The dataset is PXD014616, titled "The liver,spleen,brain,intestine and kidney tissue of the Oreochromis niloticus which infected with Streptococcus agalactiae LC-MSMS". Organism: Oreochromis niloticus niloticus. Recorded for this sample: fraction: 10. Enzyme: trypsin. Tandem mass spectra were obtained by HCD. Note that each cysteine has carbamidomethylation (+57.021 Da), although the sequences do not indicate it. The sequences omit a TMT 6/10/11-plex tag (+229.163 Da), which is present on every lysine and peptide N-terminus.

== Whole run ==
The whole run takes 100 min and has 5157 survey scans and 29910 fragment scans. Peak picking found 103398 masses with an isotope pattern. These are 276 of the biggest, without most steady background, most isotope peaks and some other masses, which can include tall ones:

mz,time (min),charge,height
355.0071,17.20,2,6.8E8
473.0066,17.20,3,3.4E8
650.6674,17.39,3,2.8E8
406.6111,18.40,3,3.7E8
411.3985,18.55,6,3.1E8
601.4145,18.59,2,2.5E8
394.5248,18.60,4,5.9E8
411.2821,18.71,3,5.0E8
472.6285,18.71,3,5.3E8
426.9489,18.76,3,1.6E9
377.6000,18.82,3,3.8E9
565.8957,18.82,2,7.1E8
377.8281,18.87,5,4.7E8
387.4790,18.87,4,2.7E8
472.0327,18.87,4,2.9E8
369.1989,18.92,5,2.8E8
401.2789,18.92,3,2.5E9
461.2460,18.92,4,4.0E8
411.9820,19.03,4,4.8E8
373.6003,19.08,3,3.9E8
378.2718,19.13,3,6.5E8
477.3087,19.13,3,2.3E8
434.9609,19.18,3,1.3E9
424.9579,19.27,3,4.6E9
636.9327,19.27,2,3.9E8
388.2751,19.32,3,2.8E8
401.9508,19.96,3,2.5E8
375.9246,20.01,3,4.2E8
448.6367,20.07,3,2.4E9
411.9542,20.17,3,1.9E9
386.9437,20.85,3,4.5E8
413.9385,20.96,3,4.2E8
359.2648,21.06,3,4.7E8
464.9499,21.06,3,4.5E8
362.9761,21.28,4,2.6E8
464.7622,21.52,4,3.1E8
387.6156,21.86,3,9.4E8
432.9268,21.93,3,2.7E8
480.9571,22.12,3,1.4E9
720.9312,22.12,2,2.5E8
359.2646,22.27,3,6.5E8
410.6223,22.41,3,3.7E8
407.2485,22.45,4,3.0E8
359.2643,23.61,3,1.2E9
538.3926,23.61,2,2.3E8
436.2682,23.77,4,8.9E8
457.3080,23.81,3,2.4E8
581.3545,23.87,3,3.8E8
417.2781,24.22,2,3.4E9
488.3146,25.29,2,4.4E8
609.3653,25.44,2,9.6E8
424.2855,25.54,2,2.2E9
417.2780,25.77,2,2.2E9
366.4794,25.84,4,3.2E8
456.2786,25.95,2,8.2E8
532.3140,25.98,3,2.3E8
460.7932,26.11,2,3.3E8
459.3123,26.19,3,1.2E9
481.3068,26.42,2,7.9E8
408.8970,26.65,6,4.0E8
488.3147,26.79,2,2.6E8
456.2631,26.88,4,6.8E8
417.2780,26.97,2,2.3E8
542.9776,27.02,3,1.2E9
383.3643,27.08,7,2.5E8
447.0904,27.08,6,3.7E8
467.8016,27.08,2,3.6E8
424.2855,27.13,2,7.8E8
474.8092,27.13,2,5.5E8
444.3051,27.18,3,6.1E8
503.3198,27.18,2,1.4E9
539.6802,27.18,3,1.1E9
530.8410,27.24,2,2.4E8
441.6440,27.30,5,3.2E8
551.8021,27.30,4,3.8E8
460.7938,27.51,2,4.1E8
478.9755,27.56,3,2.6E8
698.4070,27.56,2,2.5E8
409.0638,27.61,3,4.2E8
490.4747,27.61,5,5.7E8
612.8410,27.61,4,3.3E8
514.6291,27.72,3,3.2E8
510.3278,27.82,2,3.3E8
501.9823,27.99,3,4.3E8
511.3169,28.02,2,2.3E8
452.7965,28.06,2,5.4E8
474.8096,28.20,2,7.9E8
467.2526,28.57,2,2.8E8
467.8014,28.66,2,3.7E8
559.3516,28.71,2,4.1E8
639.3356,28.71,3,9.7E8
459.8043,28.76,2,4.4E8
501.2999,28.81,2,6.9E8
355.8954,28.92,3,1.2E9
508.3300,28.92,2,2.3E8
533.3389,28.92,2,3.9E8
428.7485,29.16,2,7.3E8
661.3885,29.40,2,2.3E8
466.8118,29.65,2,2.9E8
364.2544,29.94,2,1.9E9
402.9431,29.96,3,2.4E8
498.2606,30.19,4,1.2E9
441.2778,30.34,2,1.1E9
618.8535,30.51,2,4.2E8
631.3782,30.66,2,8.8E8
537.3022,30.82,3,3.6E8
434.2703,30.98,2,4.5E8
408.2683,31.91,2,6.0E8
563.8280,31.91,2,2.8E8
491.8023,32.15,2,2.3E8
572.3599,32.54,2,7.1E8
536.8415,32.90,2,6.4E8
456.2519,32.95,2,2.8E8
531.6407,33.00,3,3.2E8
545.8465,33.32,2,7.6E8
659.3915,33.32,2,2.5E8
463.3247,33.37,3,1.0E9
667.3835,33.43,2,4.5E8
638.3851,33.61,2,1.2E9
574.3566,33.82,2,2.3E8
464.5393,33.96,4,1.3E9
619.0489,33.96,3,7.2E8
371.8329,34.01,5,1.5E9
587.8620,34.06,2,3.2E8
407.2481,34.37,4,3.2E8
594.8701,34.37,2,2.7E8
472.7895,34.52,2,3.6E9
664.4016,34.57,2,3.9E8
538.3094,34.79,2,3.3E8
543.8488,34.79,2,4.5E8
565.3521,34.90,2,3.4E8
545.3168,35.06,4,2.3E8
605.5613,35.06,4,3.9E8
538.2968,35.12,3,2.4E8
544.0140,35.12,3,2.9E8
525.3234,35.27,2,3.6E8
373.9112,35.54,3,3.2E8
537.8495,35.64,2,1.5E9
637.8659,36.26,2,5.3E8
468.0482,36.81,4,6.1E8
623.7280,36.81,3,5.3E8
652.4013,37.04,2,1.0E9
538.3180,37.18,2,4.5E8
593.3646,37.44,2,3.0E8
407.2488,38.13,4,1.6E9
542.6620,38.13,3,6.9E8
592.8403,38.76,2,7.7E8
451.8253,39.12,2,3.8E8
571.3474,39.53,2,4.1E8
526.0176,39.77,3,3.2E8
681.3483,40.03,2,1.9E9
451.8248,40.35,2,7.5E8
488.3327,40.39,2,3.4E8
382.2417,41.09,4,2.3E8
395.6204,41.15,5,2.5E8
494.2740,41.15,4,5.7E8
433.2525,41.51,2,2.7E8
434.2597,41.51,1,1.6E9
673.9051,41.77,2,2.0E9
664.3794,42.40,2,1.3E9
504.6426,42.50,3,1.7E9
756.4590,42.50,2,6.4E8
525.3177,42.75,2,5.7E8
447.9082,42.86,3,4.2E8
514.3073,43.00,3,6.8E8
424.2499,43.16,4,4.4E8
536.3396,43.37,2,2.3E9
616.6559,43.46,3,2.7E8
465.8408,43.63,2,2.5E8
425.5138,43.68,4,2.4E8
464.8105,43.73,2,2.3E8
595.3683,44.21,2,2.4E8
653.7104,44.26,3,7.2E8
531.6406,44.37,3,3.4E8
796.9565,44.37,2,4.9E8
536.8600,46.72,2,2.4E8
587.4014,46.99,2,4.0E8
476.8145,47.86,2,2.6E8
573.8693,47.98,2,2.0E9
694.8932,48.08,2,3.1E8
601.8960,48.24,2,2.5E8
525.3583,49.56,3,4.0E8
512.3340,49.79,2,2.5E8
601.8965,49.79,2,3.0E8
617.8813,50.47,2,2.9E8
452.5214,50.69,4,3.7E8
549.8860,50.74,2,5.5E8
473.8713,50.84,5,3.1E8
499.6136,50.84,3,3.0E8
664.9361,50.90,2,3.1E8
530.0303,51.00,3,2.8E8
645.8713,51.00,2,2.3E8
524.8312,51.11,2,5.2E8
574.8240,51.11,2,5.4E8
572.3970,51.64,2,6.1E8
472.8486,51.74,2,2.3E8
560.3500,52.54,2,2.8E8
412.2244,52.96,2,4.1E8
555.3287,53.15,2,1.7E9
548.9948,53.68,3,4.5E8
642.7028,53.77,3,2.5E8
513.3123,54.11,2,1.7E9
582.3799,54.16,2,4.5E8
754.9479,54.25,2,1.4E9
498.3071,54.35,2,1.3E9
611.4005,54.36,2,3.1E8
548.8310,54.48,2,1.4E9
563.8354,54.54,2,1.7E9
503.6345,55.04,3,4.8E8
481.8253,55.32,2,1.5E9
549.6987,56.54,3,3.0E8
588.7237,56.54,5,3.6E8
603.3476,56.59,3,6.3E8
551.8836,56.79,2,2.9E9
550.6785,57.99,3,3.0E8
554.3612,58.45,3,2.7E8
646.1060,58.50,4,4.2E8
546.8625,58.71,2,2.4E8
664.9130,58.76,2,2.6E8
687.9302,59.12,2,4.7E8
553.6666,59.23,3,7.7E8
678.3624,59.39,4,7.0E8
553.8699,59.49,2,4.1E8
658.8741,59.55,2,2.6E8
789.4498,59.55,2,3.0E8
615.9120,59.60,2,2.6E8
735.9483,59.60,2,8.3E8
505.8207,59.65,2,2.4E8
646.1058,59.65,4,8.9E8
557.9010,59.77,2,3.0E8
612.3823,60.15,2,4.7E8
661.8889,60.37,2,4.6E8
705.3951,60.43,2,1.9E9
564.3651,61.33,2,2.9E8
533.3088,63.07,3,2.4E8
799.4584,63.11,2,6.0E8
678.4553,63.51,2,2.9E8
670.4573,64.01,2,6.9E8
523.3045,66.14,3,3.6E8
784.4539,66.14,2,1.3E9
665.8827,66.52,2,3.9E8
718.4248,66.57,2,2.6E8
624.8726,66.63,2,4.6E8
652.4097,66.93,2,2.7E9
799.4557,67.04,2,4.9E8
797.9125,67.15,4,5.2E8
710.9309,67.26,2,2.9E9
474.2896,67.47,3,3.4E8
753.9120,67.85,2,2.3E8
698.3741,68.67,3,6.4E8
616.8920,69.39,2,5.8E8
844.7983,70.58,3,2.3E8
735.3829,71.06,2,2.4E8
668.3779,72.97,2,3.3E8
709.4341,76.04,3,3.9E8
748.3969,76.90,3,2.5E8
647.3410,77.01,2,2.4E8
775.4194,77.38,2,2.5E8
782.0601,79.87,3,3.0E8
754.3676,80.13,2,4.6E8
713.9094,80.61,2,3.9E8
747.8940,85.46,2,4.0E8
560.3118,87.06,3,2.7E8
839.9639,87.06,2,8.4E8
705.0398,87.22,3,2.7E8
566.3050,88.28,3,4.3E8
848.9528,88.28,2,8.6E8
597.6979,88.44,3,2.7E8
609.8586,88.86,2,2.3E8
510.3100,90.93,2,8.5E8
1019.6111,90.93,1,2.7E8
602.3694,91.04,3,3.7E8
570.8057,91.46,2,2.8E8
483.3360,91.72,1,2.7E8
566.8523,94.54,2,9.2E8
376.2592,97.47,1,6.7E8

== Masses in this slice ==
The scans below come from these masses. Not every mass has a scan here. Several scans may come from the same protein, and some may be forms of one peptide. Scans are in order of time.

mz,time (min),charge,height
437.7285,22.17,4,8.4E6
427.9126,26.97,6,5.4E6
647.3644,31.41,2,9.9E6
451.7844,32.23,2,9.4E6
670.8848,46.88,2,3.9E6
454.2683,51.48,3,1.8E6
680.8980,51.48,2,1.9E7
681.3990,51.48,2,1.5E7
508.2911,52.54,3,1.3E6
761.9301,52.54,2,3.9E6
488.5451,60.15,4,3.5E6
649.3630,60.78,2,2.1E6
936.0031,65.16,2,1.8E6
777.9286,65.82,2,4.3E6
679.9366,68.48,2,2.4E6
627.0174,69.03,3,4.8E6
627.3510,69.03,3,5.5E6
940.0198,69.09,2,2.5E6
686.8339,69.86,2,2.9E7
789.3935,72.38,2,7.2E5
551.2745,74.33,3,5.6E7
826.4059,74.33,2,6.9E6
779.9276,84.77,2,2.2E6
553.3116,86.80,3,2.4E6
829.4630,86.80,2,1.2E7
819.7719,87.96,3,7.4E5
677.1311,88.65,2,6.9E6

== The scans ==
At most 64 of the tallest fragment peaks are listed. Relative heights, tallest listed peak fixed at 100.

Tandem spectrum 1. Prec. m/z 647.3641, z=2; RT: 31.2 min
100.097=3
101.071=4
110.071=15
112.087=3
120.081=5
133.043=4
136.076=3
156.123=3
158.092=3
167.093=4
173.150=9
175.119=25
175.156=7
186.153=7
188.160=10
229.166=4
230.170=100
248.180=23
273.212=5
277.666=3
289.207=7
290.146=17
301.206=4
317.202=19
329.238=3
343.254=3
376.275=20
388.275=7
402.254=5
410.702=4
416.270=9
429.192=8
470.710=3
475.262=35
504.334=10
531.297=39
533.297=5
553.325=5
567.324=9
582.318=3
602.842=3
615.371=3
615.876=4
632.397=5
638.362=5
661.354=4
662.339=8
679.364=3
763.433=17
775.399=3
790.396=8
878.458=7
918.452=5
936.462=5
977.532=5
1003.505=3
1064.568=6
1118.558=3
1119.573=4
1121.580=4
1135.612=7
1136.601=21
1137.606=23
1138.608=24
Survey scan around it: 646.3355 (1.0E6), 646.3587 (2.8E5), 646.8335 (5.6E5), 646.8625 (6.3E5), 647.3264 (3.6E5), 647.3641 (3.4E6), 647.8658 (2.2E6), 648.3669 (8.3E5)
Hits:
1. SVDMQQK [very high, 99%]
Identified fragments: {"y1+": 376.275, "y2+": 504.334, "y3+": 632.397, "y4+": 763.433, "y5+": 878.458, "y6+": 977.532, "b1+": 317.202, "b2+": 416.270, "b3+": 531.297, "b4+": 662.339, "b5+": 790.396, "b6+": 918.452, "y3-NH3+": 615.371, "a1+": 289.207, "a2+": 388.275, "precursor-H2O++": 638.362, "Q immonium": 101.071, "cleaved tag": 230.170}

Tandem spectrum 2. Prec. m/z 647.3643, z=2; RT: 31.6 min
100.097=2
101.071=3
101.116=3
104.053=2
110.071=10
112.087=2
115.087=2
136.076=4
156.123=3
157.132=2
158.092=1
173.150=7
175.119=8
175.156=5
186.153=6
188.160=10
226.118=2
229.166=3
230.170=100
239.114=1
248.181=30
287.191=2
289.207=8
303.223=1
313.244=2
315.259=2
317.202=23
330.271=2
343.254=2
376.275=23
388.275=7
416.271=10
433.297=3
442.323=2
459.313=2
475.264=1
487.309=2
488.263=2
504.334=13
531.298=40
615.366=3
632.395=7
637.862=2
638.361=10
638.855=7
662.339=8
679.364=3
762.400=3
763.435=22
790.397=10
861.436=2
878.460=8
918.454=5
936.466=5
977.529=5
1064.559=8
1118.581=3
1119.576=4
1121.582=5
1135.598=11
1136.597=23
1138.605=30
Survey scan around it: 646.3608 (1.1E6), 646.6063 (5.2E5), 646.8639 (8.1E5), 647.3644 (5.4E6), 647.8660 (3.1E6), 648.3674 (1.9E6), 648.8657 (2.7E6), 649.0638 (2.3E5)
Same precursor as scan 1 and at about the same time. Shared peaks include scan 1's b5+, b6+, y1+, y2+, y3+, y4+, y5+ and y6+.
Hits:
1. SVDMQQK [very high, 99%]
Identified fragments: {"y1+": 376.275, "y2+": 504.334, "y3+": 632.395, "y4+": 763.435, "y5+": 878.460, "y6+": 977.529, "b1+": 317.202, "b2+": 416.271, "b3+": 531.298, "b4+": 662.339, "b5+": 790.397, "b6+": 918.454, "y2-NH3+": 487.309, "y3-NH3+": 615.366, "y5-NH3+": 861.436, "a1+": 289.207, "a2+": 388.275, "a5+": 762.400, "precursor-H2O++": 638.361, "precursor-NH3++": 638.855, "Q immonium": 101.071, "M immonium": 104.053, "cleaved tag": 230.170}

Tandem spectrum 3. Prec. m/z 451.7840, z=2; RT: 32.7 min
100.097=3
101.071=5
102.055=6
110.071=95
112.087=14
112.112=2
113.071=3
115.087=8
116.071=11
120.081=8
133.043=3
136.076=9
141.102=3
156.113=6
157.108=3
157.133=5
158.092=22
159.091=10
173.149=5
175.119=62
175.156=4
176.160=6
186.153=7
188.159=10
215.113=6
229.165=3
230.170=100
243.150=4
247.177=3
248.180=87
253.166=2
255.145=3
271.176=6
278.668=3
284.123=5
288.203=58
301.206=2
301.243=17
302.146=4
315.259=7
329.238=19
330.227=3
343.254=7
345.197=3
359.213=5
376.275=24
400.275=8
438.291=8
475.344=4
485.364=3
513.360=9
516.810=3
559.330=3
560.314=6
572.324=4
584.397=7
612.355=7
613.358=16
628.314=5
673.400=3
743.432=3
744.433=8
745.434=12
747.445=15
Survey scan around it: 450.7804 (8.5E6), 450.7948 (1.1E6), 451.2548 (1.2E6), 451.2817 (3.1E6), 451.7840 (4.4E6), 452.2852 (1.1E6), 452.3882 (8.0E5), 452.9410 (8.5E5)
Hits:
1. LGIASGR [low, 45%]
2. something else [low, 55%]
Identified fragments: {"y1+": 175.119, "y6+": 560.314, "b1+": 343.254, "b2+": 400.275, "b3+": 513.360, "b4+": 584.397, "y1-H2O+": 157.108, "y1-NH3+": 158.092, "y2-NH3+": 215.113, "y3-NH3+": 302.146, "a1+": 315.259, "a3+": 485.364, "R-NH3 immonium": 112.087, "cleaved tag": 230.170}

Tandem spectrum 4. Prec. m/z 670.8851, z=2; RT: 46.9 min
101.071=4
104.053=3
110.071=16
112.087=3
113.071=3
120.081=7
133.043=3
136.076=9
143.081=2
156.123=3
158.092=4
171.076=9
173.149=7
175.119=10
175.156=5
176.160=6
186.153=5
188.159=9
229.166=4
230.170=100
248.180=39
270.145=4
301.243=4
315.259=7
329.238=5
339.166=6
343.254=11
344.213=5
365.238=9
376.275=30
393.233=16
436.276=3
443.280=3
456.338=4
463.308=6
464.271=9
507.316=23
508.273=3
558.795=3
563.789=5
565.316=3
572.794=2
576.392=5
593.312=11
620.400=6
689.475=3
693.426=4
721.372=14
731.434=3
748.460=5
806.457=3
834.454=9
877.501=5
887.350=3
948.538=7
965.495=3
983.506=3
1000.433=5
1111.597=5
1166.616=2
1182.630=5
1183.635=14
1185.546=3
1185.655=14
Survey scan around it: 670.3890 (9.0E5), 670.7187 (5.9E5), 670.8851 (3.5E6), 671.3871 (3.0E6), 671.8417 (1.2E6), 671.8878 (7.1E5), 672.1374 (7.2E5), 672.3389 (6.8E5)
Hits:
1. YAEQIMK [very high, 99%]
Identified fragments: {"y1+": 376.275, "y2+": 507.316, "y3+": 620.400, "y4+": 748.460, "y5+": 877.501, "y6+": 948.538, "b1+": 393.233, "b2+": 464.271, "b3+": 593.312, "b4+": 721.372, "b5+": 834.454, "b6+": 965.495, "y4-NH3+": 731.434, "a1+": 365.238, "a2+": 436.276, "a3+": 565.316, "a5+": 806.457, "Q immonium": 101.071, "M immonium": 104.053, "Y immonium": 136.076, "cleaved tag": 230.170}

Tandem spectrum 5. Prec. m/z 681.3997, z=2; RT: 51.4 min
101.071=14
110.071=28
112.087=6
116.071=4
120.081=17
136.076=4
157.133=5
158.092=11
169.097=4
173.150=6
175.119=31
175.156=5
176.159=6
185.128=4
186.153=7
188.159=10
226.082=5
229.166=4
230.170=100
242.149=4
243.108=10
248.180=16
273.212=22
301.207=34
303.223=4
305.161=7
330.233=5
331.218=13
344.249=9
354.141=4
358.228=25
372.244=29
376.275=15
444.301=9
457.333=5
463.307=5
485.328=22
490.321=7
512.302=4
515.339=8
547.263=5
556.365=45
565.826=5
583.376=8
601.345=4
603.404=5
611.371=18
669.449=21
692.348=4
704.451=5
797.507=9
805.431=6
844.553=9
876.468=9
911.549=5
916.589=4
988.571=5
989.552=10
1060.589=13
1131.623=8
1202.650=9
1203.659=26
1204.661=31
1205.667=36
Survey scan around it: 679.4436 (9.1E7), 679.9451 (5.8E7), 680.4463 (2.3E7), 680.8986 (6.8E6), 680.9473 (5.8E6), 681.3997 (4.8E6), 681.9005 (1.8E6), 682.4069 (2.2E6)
Hits:
1. AALAIQNQFR isolated at M+1 [very high, 99%]
Identified fragments: {"y1+": 175.119, "y5+": 692.348, "y6+": 805.431, "y7+": 876.468, "y8+": 989.552, "y9+": 1060.589, "b1+": 301.207, "b2+": 372.244, "b3+": 485.328, "b4+": 556.365, "b5+": 669.449, "b6+": 797.507, "b7+": 911.549, "y1-NH3+": 158.092, "y2-NH3+": 305.161, "y4-NH3+": 547.263, "a1+": 273.212, "a2+": 344.249, "a3+": 457.333, "Q immonium": 101.071, "R-NH3 immonium": 112.087, "F immonium": 120.081, "cleaved tag": 230.170}

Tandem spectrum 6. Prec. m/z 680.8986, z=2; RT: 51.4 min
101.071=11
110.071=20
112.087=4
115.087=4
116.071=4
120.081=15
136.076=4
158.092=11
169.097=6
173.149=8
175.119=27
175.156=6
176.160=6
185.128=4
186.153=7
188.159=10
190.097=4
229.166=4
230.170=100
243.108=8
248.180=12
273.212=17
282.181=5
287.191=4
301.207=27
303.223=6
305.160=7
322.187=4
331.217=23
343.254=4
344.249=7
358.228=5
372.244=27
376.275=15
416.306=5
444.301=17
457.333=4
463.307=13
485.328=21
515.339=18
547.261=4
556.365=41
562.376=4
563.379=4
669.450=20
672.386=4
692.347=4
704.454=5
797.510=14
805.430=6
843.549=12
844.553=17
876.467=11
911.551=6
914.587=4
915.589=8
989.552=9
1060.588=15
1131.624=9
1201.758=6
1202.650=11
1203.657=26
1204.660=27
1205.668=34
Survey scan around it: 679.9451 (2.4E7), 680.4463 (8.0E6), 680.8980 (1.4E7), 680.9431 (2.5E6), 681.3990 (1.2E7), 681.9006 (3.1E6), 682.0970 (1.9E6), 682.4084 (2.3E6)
Hits:
1. AALAIQNQFR [very high, 99%]
Identified fragments: {"y1+": 175.119, "y2+": 322.187, "y5+": 692.347, "y6+": 805.430, "y7+": 876.467, "y8+": 989.552, "y9+": 1060.588, "b1+": 301.207, "b2+": 372.244, "b3+": 485.328, "b4+": 556.365, "b5+": 669.450, "b6+": 797.510, "b7+": 911.551, "y1-NH3+": 158.092, "y2-NH3+": 305.160, "y4-NH3+": 547.261, "a1+": 273.212, "a2+": 344.249, "a3+": 457.333, "precursor-NH3++": 672.386, "Q immonium": 101.071, "R-NH3 immonium": 112.087, "F immonium": 120.081, "cleaved tag": 230.170}
Further peaks fit a co-eluting peptide: TIAPALVSK/2 at m/z 679.44, with y1+ 376.275, b2+ 444.301, y2+ 463.307, b3+ 515.339, y3+ 562.376, y6+ 843.549, y7+ 914.587

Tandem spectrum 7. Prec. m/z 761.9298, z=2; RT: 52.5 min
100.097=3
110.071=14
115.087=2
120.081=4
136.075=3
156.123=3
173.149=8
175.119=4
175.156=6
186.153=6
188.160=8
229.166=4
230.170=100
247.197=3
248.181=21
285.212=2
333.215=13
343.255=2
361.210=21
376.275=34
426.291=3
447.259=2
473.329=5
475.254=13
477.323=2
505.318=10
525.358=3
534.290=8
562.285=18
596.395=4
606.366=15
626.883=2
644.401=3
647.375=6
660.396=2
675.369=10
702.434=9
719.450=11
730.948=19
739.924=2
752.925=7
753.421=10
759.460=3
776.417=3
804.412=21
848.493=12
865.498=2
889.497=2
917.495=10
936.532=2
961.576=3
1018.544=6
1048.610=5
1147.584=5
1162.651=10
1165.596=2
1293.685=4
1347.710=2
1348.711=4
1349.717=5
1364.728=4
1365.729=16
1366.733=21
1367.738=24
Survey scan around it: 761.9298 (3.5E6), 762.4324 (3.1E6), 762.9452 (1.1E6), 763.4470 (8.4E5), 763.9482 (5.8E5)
Hits:
1. MNSIELTEK [very high, 99%]
Identified fragments: {"y1+": 376.275, "y2+": 505.318, "y3+": 606.366, "y4+": 719.450, "y5+": 848.493, "y6+": 961.576, "y7+": 1048.610, "y8+": 1162.651, "b1+": 361.210, "b2+": 475.254, "b3+": 562.285, "b4+": 675.369, "b5+": 804.412, "b6+": 917.495, "b7+": 1018.544, "b8+": 1147.584, "a1+": 333.215, "a2+": 447.259, "a3+": 534.290, "a4+": 647.375, "a5+": 776.417, "a6+": 889.497, "precursor-H2O++": 752.925, "precursor-NH3++": 753.421, "cleaved tag": 230.170}

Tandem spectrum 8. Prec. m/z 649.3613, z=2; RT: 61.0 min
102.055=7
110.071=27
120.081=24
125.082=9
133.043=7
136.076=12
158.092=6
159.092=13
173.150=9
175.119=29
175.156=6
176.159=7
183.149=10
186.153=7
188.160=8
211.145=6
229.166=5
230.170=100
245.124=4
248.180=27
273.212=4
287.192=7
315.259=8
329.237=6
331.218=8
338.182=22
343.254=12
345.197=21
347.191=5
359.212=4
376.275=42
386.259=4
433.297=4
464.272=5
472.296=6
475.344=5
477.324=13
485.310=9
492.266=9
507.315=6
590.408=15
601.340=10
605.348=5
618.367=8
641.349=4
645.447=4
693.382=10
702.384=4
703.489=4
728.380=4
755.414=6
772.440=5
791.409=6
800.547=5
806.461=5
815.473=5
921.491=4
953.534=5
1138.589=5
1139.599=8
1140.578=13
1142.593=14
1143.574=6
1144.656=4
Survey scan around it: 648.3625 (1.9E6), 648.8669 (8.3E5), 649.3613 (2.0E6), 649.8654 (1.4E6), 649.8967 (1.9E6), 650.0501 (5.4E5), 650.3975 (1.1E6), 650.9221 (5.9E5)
Hits:
1. DFLGEMK [very high, 98%]
Identified fragments: {"y1+": 376.275, "y2+": 507.315, "y4+": 693.382, "y4++": 347.191, "y5+": 806.461, "y6+": 953.534, "b1+": 345.197, "b2+": 492.266, "b3+": 605.348, "b5+": 791.409, "y4-H2O++": 338.182, "a2+": 464.272, "E immonium": 102.055, "F immonium": 120.081, "cleaved tag": 230.170}

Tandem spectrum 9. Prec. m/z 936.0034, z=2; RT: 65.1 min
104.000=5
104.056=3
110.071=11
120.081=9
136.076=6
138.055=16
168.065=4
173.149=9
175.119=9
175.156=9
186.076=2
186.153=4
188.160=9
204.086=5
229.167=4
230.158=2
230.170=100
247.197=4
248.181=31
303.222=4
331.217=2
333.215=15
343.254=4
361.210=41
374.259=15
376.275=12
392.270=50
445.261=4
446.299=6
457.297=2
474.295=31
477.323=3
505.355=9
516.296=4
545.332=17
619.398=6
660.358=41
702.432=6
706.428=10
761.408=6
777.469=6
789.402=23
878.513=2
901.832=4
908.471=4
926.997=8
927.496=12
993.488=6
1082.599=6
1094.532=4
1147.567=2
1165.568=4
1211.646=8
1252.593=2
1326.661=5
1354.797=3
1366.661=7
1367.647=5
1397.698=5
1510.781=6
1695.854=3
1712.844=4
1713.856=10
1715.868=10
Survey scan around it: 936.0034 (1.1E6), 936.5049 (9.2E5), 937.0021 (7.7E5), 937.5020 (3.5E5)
Hits: unknown

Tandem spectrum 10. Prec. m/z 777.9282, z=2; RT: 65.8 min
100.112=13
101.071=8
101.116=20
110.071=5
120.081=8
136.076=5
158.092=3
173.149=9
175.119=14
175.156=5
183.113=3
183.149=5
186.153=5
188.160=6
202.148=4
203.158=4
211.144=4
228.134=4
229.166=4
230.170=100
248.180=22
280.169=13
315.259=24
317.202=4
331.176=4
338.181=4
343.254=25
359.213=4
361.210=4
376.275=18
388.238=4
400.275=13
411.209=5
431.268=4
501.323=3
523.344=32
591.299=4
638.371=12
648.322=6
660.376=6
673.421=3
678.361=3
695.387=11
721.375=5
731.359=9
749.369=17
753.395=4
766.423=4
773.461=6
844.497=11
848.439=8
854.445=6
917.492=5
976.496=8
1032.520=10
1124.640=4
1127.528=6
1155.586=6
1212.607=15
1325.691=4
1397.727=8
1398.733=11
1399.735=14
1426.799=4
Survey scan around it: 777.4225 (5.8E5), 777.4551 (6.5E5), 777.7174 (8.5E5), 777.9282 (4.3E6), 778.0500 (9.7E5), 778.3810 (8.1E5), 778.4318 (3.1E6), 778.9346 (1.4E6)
Hits:
1. IGPGFTDDFK [very high, 99%]
Identified fragments: {"y1+": 376.275, "y2+": 523.344, "y3+": 638.371, "y4+": 753.395, "y5+": 854.445, "y8+": 1155.586, "y9+": 1212.607, "b1+": 343.254, "b2+": 400.275, "b7+": 917.492, "b8+": 1032.520, "a1+": 315.259, "F immonium": 120.081, "cleaved tag": 230.170}
Further peaks fit a co-eluting peptide: MTEGTVQVESCNAPLFYR/3 at m/z 777.72, with y1+ 175.119, y2+ 338.181, b3+ 591.299, b4+ 648.322, y5+ 695.387, b5+ 749.369, y6+ 766.423, b6+ 848.439, b7+ 976.496, y9+ 1127.528

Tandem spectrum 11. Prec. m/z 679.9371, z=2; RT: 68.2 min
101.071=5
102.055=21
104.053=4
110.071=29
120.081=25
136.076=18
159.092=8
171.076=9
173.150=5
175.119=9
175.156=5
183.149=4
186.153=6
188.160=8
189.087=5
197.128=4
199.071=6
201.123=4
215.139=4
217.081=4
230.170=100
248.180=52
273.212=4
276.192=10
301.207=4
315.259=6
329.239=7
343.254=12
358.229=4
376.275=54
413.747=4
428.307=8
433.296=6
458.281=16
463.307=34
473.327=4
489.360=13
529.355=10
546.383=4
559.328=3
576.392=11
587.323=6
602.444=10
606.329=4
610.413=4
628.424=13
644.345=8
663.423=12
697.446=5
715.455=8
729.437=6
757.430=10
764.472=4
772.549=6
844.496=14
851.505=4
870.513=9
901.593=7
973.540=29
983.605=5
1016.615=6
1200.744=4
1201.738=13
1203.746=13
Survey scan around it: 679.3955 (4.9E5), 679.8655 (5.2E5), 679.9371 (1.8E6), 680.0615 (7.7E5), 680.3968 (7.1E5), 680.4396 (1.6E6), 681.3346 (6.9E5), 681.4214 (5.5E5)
Hits:
1. LDEGILLK [very high, 99%]
Identified fragments: {"y1+": 376.275, "y2+": 489.360, "y3+": 602.444, "y5+": 772.549, "y6+": 901.593, "y7+": 1016.615, "b1+": 343.254, "b2+": 458.281, "b3+": 587.323, "b4+": 644.345, "b5+": 757.430, "b6+": 870.513, "b7+": 983.605, "a1+": 315.259, "a3+": 559.328, "a5+": 729.437, "E immonium": 102.055, "cleaved tag": 230.170}
Further peaks fit a co-eluting peptide: VVTVSEELTSTSLSK/3 at m/z 680.06, with b2+ 428.307, y2+ 463.307, b3+ 529.355, y3+ 576.392, b4+ 628.424, y4+ 663.423, b5+ 715.455, y5+ 764.472, b6+ 844.496, y6+ 851.505, b7+ 973.540

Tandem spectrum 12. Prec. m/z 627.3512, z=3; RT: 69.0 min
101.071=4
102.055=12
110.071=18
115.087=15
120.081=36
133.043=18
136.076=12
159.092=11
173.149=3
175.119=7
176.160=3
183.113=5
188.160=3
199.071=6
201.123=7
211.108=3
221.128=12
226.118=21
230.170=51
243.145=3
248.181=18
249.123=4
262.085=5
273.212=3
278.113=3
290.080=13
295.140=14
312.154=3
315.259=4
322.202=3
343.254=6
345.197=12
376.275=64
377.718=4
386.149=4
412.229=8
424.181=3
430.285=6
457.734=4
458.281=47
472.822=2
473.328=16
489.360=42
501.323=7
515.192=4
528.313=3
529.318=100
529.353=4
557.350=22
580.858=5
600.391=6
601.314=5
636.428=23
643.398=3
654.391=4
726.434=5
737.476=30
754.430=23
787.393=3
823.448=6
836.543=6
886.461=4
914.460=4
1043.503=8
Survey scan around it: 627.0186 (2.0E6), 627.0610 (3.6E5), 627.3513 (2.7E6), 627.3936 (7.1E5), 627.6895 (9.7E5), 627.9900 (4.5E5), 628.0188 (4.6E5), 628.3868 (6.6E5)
Hits:
1. DLAPQCEVTFLK isolated at M+1 [very high, 99%]
Identified fragments: {"y1+": 376.275, "y2+": 489.360, "y3+": 636.428, "y4+": 737.476, "y5+": 836.543, "b1+": 345.197, "b2+": 458.281, "b3+": 529.318, "b5+": 754.430, "b6+": 914.460, "b7+": 1043.503, "a2+": 430.285, "a3+": 501.323, "a5+": 726.434, "a6+": 886.461, "internal VT-H2O": 183.113, "internal VT": 201.123, "internal TF-CO": 221.128, "internal PQ": 226.118, "internal TF": 249.123, "internal CE-CO": 262.085, "internal CE": 290.080, "internal PQC": 386.149, "internal PQCE": 515.192, "Q immonium": 101.071, "E immonium": 102.055, "F immonium": 120.081, "C(cam) immonium": 133.043, "cleaved tag": 230.170}

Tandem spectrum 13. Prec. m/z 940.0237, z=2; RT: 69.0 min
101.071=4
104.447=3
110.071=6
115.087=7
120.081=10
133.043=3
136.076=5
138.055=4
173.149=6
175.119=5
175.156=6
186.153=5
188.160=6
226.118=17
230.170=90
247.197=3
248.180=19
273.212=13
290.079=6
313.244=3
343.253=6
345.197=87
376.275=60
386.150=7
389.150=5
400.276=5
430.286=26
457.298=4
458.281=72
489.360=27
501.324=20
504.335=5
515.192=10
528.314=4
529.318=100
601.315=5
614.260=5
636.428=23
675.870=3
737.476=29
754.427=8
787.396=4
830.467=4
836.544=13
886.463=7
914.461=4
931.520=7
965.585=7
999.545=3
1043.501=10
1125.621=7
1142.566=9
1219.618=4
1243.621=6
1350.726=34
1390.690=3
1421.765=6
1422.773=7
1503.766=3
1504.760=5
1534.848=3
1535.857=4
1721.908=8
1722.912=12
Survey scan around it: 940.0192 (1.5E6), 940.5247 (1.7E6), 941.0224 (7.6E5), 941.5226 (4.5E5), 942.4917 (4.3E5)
Hits:
1. DLAPQCEVTFLK [very high, 99%]
Identified fragments: {"y1+": 376.275, "y2+": 489.360, "y3+": 636.428, "y4+": 737.476, "y5+": 836.544, "y6+": 965.585, "y7+": 1125.621, "y9+": 1350.726, "y9++": 675.870, "y10+": 1421.765, "y11+": 1534.848, "b1+": 345.197, "b2+": 458.281, "b3+": 529.318, "b5+": 754.427, "b6+": 914.461, "b7+": 1043.501, "b8+": 1142.566, "b9+": 1243.621, "b10+": 1390.690, "b11+": 1503.766, "a2+": 430.286, "a3+": 501.324, "a6+": 886.463, "internal PQ": 226.118, "internal CE": 290.079, "internal PQC": 386.150, "internal CEV": 389.150, "internal PQCE": 515.192, "internal PQCEV": 614.260, "Q immonium": 101.071, "F immonium": 120.081, "C(cam) immonium": 133.043, "cleaved tag": 230.170, "y10+ M+1": 1422.773, "b11+ M+1": 1504.760, "y11+ M+1": 1535.857}

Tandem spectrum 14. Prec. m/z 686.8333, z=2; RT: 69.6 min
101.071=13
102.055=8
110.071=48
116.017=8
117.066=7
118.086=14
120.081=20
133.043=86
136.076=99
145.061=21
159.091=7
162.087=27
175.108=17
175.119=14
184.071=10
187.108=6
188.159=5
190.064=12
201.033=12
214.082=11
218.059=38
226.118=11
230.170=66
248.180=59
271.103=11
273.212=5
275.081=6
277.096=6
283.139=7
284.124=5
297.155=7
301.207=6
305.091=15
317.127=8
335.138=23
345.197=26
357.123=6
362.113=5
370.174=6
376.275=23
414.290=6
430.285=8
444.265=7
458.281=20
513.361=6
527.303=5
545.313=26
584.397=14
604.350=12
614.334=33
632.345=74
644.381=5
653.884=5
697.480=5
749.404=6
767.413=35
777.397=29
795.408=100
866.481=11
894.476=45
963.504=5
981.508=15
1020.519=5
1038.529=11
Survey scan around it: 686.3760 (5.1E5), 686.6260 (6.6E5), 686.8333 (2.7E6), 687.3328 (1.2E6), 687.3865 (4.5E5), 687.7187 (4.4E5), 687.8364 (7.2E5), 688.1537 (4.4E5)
Hits:
1. DLSSYVSGCGV [very high, 99%]
Identified fragments: {"y1+": 118.086, "y2+": 175.108, "y3+": 335.138, "b1+": 345.197, "b2+": 458.281, "b3+": 545.313, "b4+": 632.345, "b5+": 795.408, "b6+": 894.476, "b7+": 981.508, "b8+": 1038.529, "y3-H2O+": 317.127, "b3-H2O+": 527.303, "b4-H2O+": 614.334, "b5-H2O+": 777.397, "b7-H2O+": 963.504, "b8-H2O+": 1020.519, "a2+": 430.285, "a4+": 604.350, "a5+": 767.413, "a6+": 866.481, "internal SG-CO": 117.066, "internal SG": 145.061, "internal VS": 187.108, "internal GC-CO": 190.064, "internal GC": 218.059, "internal GCG": 275.081, "internal SGC": 305.091, "internal SGCG": 362.113, "C(cam) immonium": 133.043, "Y immonium": 136.076, "cleaved tag": 230.170}

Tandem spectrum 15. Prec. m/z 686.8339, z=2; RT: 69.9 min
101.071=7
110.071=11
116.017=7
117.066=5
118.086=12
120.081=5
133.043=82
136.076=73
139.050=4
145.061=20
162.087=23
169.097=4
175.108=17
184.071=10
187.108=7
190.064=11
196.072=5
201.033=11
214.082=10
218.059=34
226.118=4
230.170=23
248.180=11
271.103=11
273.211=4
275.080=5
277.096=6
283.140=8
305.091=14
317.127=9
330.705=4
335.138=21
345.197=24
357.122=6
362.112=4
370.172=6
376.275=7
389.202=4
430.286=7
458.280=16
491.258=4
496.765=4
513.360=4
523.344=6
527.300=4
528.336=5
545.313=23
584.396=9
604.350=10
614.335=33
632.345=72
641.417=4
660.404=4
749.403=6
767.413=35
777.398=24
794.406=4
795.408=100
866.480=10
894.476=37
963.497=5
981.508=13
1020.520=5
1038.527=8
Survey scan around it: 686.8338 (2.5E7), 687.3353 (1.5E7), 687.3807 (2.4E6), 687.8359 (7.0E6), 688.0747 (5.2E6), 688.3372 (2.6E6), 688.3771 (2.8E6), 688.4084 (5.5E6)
The same precursor as scan 14 and at about the same time. The peaks in common include that scan's b4+, b5+, b6+, b7+, b8+, y1+, y2+ and y3+.
Hits:
1. DLSSYVSGCGV [very high, 99%]
Identified fragments: {"y1+": 118.086, "y2+": 175.108, "y3+": 335.138, "b1+": 345.197, "b2+": 458.280, "b3+": 545.313, "b4+": 632.345, "b5+": 795.408, "b6+": 894.476, "b7+": 981.508, "b8+": 1038.527, "y3-H2O+": 317.127, "b3-H2O+": 527.300, "b4-H2O+": 614.335, "b5-H2O+": 777.398, "b7-H2O+": 963.497, "b8-H2O+": 1020.520, "a2+": 430.286, "a4+": 604.350, "a5+": 767.413, "a6+": 866.480, "internal SG-CO": 117.066, "internal SG": 145.061, "internal VS-H2O": 169.097, "internal VS": 187.108, "internal GC-CO": 190.064, "internal GC": 218.059, "internal GCG": 275.080, "internal SGC": 305.091, "internal SGCG": 362.112, "C(cam) immonium": 133.043, "Y immonium": 136.076, "cleaved tag": 230.170}

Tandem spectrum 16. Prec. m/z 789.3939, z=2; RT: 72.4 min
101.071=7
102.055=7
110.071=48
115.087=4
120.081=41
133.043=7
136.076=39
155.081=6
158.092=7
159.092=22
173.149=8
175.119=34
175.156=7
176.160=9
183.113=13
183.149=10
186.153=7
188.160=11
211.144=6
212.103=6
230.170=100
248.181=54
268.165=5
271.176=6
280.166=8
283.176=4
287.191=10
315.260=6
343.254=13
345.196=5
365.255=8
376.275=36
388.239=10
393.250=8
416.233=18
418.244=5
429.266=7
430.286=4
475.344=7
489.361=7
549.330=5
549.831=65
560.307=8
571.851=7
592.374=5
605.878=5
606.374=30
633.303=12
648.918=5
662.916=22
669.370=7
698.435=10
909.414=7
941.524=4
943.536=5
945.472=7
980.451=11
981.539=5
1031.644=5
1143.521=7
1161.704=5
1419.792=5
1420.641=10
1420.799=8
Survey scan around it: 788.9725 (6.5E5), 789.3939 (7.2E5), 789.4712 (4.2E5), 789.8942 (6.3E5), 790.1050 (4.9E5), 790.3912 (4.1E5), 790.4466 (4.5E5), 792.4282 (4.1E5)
Hits:
1. GSGSDFEAYFIR [high, 85%]
2. something else [very low, 15%]
Identified fragments: {"y1+": 175.119, "y5+": 669.370, "b1+": 287.191, "b5+": 633.303, "b7+": 909.414, "b8+": 980.451, "b9+": 1143.521, "y1-NH3+": 158.092, "y2-NH3+": 271.176, "y3-NH3+": 418.244, "E immonium": 102.055, "F immonium": 120.081, "Y immonium": 136.076, "cleaved tag": 230.170}

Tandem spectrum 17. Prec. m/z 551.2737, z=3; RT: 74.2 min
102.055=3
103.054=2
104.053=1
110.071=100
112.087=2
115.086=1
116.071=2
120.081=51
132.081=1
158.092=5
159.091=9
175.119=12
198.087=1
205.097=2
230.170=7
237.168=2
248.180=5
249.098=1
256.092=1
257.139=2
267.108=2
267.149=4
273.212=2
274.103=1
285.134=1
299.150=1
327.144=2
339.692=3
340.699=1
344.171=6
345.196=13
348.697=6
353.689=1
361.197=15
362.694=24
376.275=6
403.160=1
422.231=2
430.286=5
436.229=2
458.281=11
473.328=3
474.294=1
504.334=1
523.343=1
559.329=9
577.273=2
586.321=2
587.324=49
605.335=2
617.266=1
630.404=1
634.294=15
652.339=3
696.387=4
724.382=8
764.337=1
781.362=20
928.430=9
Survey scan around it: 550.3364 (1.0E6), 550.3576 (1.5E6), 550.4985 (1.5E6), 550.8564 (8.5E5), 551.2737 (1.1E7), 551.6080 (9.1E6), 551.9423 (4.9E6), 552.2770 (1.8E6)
Hits:
1. DLEHFFGSEWR [very high, 99%]
Identified fragments: {"y1+": 175.119, "y2+": 361.197, "y4+": 577.273, "y5+": 634.294, "y6+": 781.362, "y7+": 928.430, "b1+": 345.196, "b2+": 458.281, "b3+": 587.324, "b4+": 724.382, "b4++": 362.694, "b5++": 436.229, "y1-NH3+": 158.092, "y2-NH3+": 344.171, "y5-NH3+": 617.266, "y6-NH3+": 764.337, "b4-H2O++": 353.689, "a2+": 430.286, "a3+": 559.329, "a4+": 696.387, "internal FG": 205.097, "internal EH-H2O": 249.098, "internal GSE-H2O": 256.092, "internal HF-CO": 257.139, "internal EH": 267.108, "internal GSE": 274.103, "internal HF": 285.134, "internal SEW": 403.160, "E immonium": 102.055, "H immonium": 110.071, "R-NH3 immonium": 112.087, "F immonium": 120.081, "W immonium": 159.091, "cleaved tag": 230.170}

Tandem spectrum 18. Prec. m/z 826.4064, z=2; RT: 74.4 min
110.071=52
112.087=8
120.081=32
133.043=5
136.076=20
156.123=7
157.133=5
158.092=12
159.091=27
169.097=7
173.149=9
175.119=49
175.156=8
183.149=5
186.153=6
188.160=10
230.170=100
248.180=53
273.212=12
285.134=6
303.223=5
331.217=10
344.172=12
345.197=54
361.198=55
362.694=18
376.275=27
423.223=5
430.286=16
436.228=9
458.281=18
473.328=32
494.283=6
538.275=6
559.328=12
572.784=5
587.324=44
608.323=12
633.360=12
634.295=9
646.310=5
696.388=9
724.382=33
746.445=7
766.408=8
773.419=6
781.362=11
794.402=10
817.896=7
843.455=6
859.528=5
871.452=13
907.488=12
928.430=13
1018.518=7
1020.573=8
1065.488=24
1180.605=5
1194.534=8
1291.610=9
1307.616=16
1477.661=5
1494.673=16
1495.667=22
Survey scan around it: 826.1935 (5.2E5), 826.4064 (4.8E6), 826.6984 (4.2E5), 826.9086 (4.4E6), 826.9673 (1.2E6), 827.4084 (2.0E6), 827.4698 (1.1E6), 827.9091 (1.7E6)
Same neutral mass as scan 17, in a different charge state and at about the same time. Recurring here: that scan's b3+, b4+, b5++, y1+, y2+, y5+, y6+ and y7+.
Hits:
1. DLEHFFGSEWR [very high, 99%]
Identified fragments: {"y1+": 175.119, "y2+": 361.198, "y5+": 634.295, "y6+": 781.362, "y7+": 928.430, "y8+": 1065.488, "y9+": 1194.534, "y10+": 1307.616, "b1+": 345.197, "b2+": 458.281, "b3+": 587.324, "b4+": 724.382, "b5+": 871.452, "b5++": 436.228, "b6+": 1018.518, "b7++": 538.275, "b9+": 1291.610, "b9++": 646.310, "y1-NH3+": 158.092, "y2-NH3+": 344.172, "b8-H2O++": 572.784, "a2+": 430.286, "a3+": 559.328, "a4+": 696.388, "a5+": 843.455, "precursor-NH3++": 817.896, "internal HF": 285.134, "H immonium": 110.071, "R-NH3 immonium": 112.087, "F immonium": 120.081, "W immonium": 159.091, "cleaved tag": 230.170}
Further peaks fit a co-eluting peptide: TYNWLLCPK/2 at m/z 826.97, with y1+ 376.275, y2+ 473.328, b2+ 494.283, b3+ 608.323, y3+ 633.360, y4+ 746.445, b4+ 794.402, y5+ 859.528, b5+ 907.488, b6+ 1020.573, b7+ 1180.605

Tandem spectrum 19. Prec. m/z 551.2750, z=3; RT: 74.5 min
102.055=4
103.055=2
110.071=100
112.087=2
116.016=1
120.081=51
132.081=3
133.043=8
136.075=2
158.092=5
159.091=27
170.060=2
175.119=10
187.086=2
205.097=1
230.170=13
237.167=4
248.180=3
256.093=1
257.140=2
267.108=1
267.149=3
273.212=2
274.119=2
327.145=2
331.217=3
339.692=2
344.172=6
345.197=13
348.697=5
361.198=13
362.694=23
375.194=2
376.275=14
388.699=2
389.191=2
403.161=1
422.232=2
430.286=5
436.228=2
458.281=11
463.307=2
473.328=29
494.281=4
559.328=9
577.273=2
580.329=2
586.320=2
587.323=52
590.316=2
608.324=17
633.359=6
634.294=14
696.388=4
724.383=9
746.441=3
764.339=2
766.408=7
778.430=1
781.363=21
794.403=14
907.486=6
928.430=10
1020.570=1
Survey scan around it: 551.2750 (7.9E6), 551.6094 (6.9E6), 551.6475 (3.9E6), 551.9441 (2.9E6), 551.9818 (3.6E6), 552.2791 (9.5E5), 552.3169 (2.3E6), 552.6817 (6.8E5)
Same precursor as scan 17 and at about the same time. Shared peaks include that scan's b4++, b5++, y1+, y2+, y4+, y5+, y6+ and y7+.
Hits:
1. DLEHFFGSEWR [very high, 99%]
Identified fragments: {"y1+": 175.119, "y2+": 361.198, "y4+": 577.273, "y5+": 634.294, "y6+": 781.363, "y7+": 928.430, "b1+": 345.197, "b2+": 458.281, "b3+": 587.323, "b4+": 724.383, "b4++": 362.694, "b5++": 436.228, "y1-NH3+": 158.092, "y2-NH3+": 344.172, "y6-NH3+": 764.339, "a2+": 430.286, "a3+": 559.328, "a4+": 696.388, "internal FG": 205.097, "internal EH": 267.108, "internal SEW": 403.161, "E immonium": 102.055, "H immonium": 110.071, "R-NH3 immonium": 112.087, "F immonium": 120.081, "W immonium": 159.091, "cleaved tag": 230.170}
Further peaks fit a co-eluting peptide: TYNWLLCPK/3 at m/z 551.65, with y1+ 376.275, y2+ 473.328, b2+ 494.281, b3+ 608.324, y3+ 633.359, y4+ 746.441, b4+ 794.403, b5+ 907.486, b6+ 1020.570

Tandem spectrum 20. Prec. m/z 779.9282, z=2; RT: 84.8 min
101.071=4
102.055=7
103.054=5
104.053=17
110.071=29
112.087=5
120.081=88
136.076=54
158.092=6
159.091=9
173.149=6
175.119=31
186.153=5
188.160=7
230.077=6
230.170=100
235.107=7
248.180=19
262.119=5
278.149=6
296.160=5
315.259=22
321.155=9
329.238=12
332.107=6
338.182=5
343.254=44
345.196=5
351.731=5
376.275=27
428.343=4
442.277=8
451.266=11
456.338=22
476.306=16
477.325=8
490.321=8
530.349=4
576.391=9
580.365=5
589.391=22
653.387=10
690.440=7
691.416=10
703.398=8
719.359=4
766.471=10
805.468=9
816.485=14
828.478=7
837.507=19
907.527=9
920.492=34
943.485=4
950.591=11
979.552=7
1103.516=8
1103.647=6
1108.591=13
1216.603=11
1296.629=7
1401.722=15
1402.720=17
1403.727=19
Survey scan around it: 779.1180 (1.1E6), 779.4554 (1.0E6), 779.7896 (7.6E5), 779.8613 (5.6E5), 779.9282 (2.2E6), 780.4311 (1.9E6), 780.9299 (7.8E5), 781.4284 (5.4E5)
Hits:
1. LLCSLYEIYR [very high, 99%]
Identified fragments: {"y1+": 175.119, "y2+": 338.182, "y3+": 451.266, "y7+": 943.485, "y8+": 1103.516, "y9+": 1216.603, "b1+": 343.254, "b2+": 456.338, "b4+": 703.398, "b5+": 816.485, "b6+": 979.552, "b7+": 1108.591, "y1-NH3+": 158.092, "y2-NH3+": 321.155, "a1+": 315.259, "a2+": 428.343, "E immonium": 102.055, "R-NH3 immonium": 112.087, "Y immonium": 136.076, "cleaved tag": 230.170}

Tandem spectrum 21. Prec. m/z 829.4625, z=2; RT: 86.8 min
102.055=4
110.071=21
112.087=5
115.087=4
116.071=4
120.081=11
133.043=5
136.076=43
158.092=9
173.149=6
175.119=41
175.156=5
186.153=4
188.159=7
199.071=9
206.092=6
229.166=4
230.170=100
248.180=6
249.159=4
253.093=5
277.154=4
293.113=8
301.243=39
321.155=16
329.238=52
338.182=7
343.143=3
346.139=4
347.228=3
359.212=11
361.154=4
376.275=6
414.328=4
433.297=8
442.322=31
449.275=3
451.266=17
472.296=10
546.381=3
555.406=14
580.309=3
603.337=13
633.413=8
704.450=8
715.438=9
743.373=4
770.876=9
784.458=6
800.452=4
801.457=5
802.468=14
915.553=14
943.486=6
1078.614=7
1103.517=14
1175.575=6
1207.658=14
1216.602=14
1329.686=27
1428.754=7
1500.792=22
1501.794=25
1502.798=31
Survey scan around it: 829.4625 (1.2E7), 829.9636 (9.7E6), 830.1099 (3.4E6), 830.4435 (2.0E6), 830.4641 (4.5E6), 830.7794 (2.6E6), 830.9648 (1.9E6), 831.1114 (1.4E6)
Against scan 20, this peptide measures about 99.07 Da heavier. Shared peaks include that scan's y1+, y2+, y3+, y7+, y8+ and y9+. Moved by the same mass: that scan's b1+ to 442.322 (b2+ here), b2+ to 555.406 (b3+ here), b4+ to 802.468 (b5+ here), b5+ to 915.553 (b6+ here), b6+ to 1078.614 (b7+ here).
Hits:
1. VLLCSLYEIYR [very high, 99%]
Identified fragments: {"y1+": 175.119, "y2+": 338.182, "y3+": 451.266, "y4+": 580.309, "y5+": 743.373, "y7+": 943.486, "y8+": 1103.517, "y9+": 1216.602, "y10+": 1329.686, "b1+": 329.238, "b2+": 442.322, "b3+": 555.406, "b4+": 715.438, "b5+": 802.468, "b6+": 915.553, "b7+": 1078.614, "b8+": 1207.658, "y1-NH3+": 158.092, "y2-NH3+": 321.155, "b5-H2O+": 784.458, "a1+": 301.243, "a2+": 414.328, "internal LY-CO": 249.159, "internal LY": 277.154, "internal YE": 293.113, "internal LCS-H2O": 343.143, "internal LCS": 361.154, "E immonium": 102.055, "R-NH3 immonium": 112.087, "C(cam) immonium": 133.043, "Y immonium": 136.076, "cleaved tag": 230.170}

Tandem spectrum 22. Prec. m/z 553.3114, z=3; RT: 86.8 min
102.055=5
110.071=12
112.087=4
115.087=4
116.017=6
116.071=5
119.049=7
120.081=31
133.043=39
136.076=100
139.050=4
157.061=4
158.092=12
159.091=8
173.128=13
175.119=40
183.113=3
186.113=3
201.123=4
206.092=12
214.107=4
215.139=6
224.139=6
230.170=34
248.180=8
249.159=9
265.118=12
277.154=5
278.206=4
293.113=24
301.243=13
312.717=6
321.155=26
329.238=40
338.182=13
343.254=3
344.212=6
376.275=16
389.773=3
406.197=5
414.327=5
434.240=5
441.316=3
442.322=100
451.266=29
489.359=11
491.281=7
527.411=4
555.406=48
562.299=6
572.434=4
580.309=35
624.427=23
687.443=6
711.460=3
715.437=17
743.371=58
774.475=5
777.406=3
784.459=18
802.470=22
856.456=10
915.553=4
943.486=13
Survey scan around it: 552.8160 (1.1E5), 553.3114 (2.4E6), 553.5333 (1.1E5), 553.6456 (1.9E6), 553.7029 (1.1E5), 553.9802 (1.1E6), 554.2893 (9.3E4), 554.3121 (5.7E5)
The same neutral mass as scan 21, at another charge and at about the same time. The peaks in common include scan 21's b5+, b6+, y1+, y2+, y3+, y4+, y5+ and y7+.
Hits:
1. VLLCSLYEIYR [very high, 99%]
Identified fragments: {"y1+": 175.119, "y2+": 338.182, "y3+": 451.266, "y4+": 580.309, "y5+": 743.371, "y6+": 856.456, "y7+": 943.486, "b1+": 329.238, "b2+": 442.322, "b3+": 555.406, "b4+": 715.437, "b5+": 802.470, "b6+": 915.553, "y1-NH3+": 158.092, "y2-NH3+": 321.155, "y3-NH3+": 434.240, "y4-H2O+": 562.299, "b5-H2O+": 784.459, "a1+": 301.243, "a2+": 414.327, "a3+": 527.411, "a4+": 687.443, "a5+": 774.475, "internal SL-CO": 173.128, "internal SL-H2O": 183.113, "internal SL": 201.123, "internal LY-CO": 249.159, "internal YE-CO": 265.118, "internal LY": 277.154, "internal YE": 293.113, "internal LYE": 406.197, "E immonium": 102.055, "R-NH3 immonium": 112.087, "C(cam) immonium": 133.043, "Y immonium": 136.076, "cleaved tag": 230.170}

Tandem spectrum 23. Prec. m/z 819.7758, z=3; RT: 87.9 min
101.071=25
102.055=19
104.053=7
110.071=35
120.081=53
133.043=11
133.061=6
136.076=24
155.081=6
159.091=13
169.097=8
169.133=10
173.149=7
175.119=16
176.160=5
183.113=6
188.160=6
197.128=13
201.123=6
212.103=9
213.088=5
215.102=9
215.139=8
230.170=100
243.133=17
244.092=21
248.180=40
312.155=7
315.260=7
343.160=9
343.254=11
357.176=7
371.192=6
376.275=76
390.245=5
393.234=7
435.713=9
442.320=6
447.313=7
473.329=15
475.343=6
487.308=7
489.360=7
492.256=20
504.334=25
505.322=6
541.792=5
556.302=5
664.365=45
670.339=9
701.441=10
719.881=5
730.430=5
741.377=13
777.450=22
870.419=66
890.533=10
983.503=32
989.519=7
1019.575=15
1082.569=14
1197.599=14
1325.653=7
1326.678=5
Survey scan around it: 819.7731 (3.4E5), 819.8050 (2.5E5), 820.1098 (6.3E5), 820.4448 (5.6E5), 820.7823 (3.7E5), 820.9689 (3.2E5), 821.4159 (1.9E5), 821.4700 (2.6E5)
Hits:
1. YYGGAEIVDQIELLCQK [very high, 99%]
Identified fragments: {"y1+": 376.275, "y2+": 504.334, "y3+": 664.365, "y4+": 777.450, "y5+": 890.533, "y6+": 1019.575, "b1+": 393.234, "b2+": 556.302, "b4+": 670.339, "b5+": 741.377, "b6+": 870.419, "b7+": 983.503, "b8+": 1082.569, "b9+": 1197.599, "b10+": 1325.653, "y2-NH3+": 487.308, "internal VDQ": 343.160, "internal DQI": 357.176, "internal QIE": 371.192, "Q immonium": 101.071, "E immonium": 102.055, "C(cam) immonium": 133.043, "Y immonium": 136.076, "cleaved tag": 230.170}

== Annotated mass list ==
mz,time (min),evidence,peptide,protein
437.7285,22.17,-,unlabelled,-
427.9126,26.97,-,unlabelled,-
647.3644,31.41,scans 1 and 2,SVDMQQK,hk2
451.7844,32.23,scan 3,LGIASGR (only a guess),"NAALAD2, if the peptide is right"
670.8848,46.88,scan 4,YAEQIMK,NAALAD2
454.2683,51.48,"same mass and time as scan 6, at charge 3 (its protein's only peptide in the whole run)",AALAIQNQFR,Si:dkey-46i9.1 (A0A669C8G1) (rests on one peptide)
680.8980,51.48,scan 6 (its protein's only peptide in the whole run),AALAIQNQFR,Si:dkey-46i9.1 (A0A669C8G1) (rests on one peptide)
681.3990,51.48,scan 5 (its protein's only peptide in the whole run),AALAIQNQFR isolated at M+1,Si:dkey-46i9.1 (A0A669C8G1) (rests on one peptide)
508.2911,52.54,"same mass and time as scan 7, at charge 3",MNSIELTEK,HMOX1
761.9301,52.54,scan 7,MNSIELTEK,HMOX1
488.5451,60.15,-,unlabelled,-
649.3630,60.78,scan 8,DFLGEMK,NAALAD2
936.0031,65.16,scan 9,unlabelled,-
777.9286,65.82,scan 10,IGPGFTDDFK,NAALAD2
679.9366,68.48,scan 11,LDEGILLK,hk2
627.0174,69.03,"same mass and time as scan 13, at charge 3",DLAPQCEVTFLK,hk2
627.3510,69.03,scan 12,DLAPQCEVTFLK isolated at M+1,hk2
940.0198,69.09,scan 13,DLAPQCEVTFLK,hk2
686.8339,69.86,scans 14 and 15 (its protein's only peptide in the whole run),DLSSYVSGCGV,lysozyme (A0A669CBQ5) (rests on one peptide)
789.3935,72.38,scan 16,GSGSDFEAYFIR,NAALAD2
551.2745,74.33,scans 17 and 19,DLEHFFGSEWR,HMOX1
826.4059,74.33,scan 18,DLEHFFGSEWR,HMOX1
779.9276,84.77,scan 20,LLCSLYEIYR,HMOX1
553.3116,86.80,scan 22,VLLCSLYEIYR,HMOX1
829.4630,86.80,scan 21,VLLCSLYEIYR,HMOX1
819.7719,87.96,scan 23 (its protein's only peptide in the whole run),YYGGAEIVDQIELLCQK,SHMT2 (rests on one peptide)
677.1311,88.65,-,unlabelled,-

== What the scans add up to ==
- Scans 1, 2, 11, 12 and 13: 3 peptides of Hexokinase-2 (hk2, A0A669ED38). These scans cover residues 571-577, 630-637 and 901-912 of its 937 residues.
- Scans 4, 8, 10 and 16: 4 peptides of Glutamate carboxypeptidase 2 (NAALAD2, I3JC87). These scans cover residues 48-54, 80-86, 316-325 and 503-514 of its 737 residues. Scan 3 may belong here too.
- Scans 7, 17, 18, 19, 20, 21 and 22: 4 peptides of Heme oxygenase (HMOX1, A0A669B1F9). These scans cover residues 55-65, 98-108 and 191-199 of its 271 residues.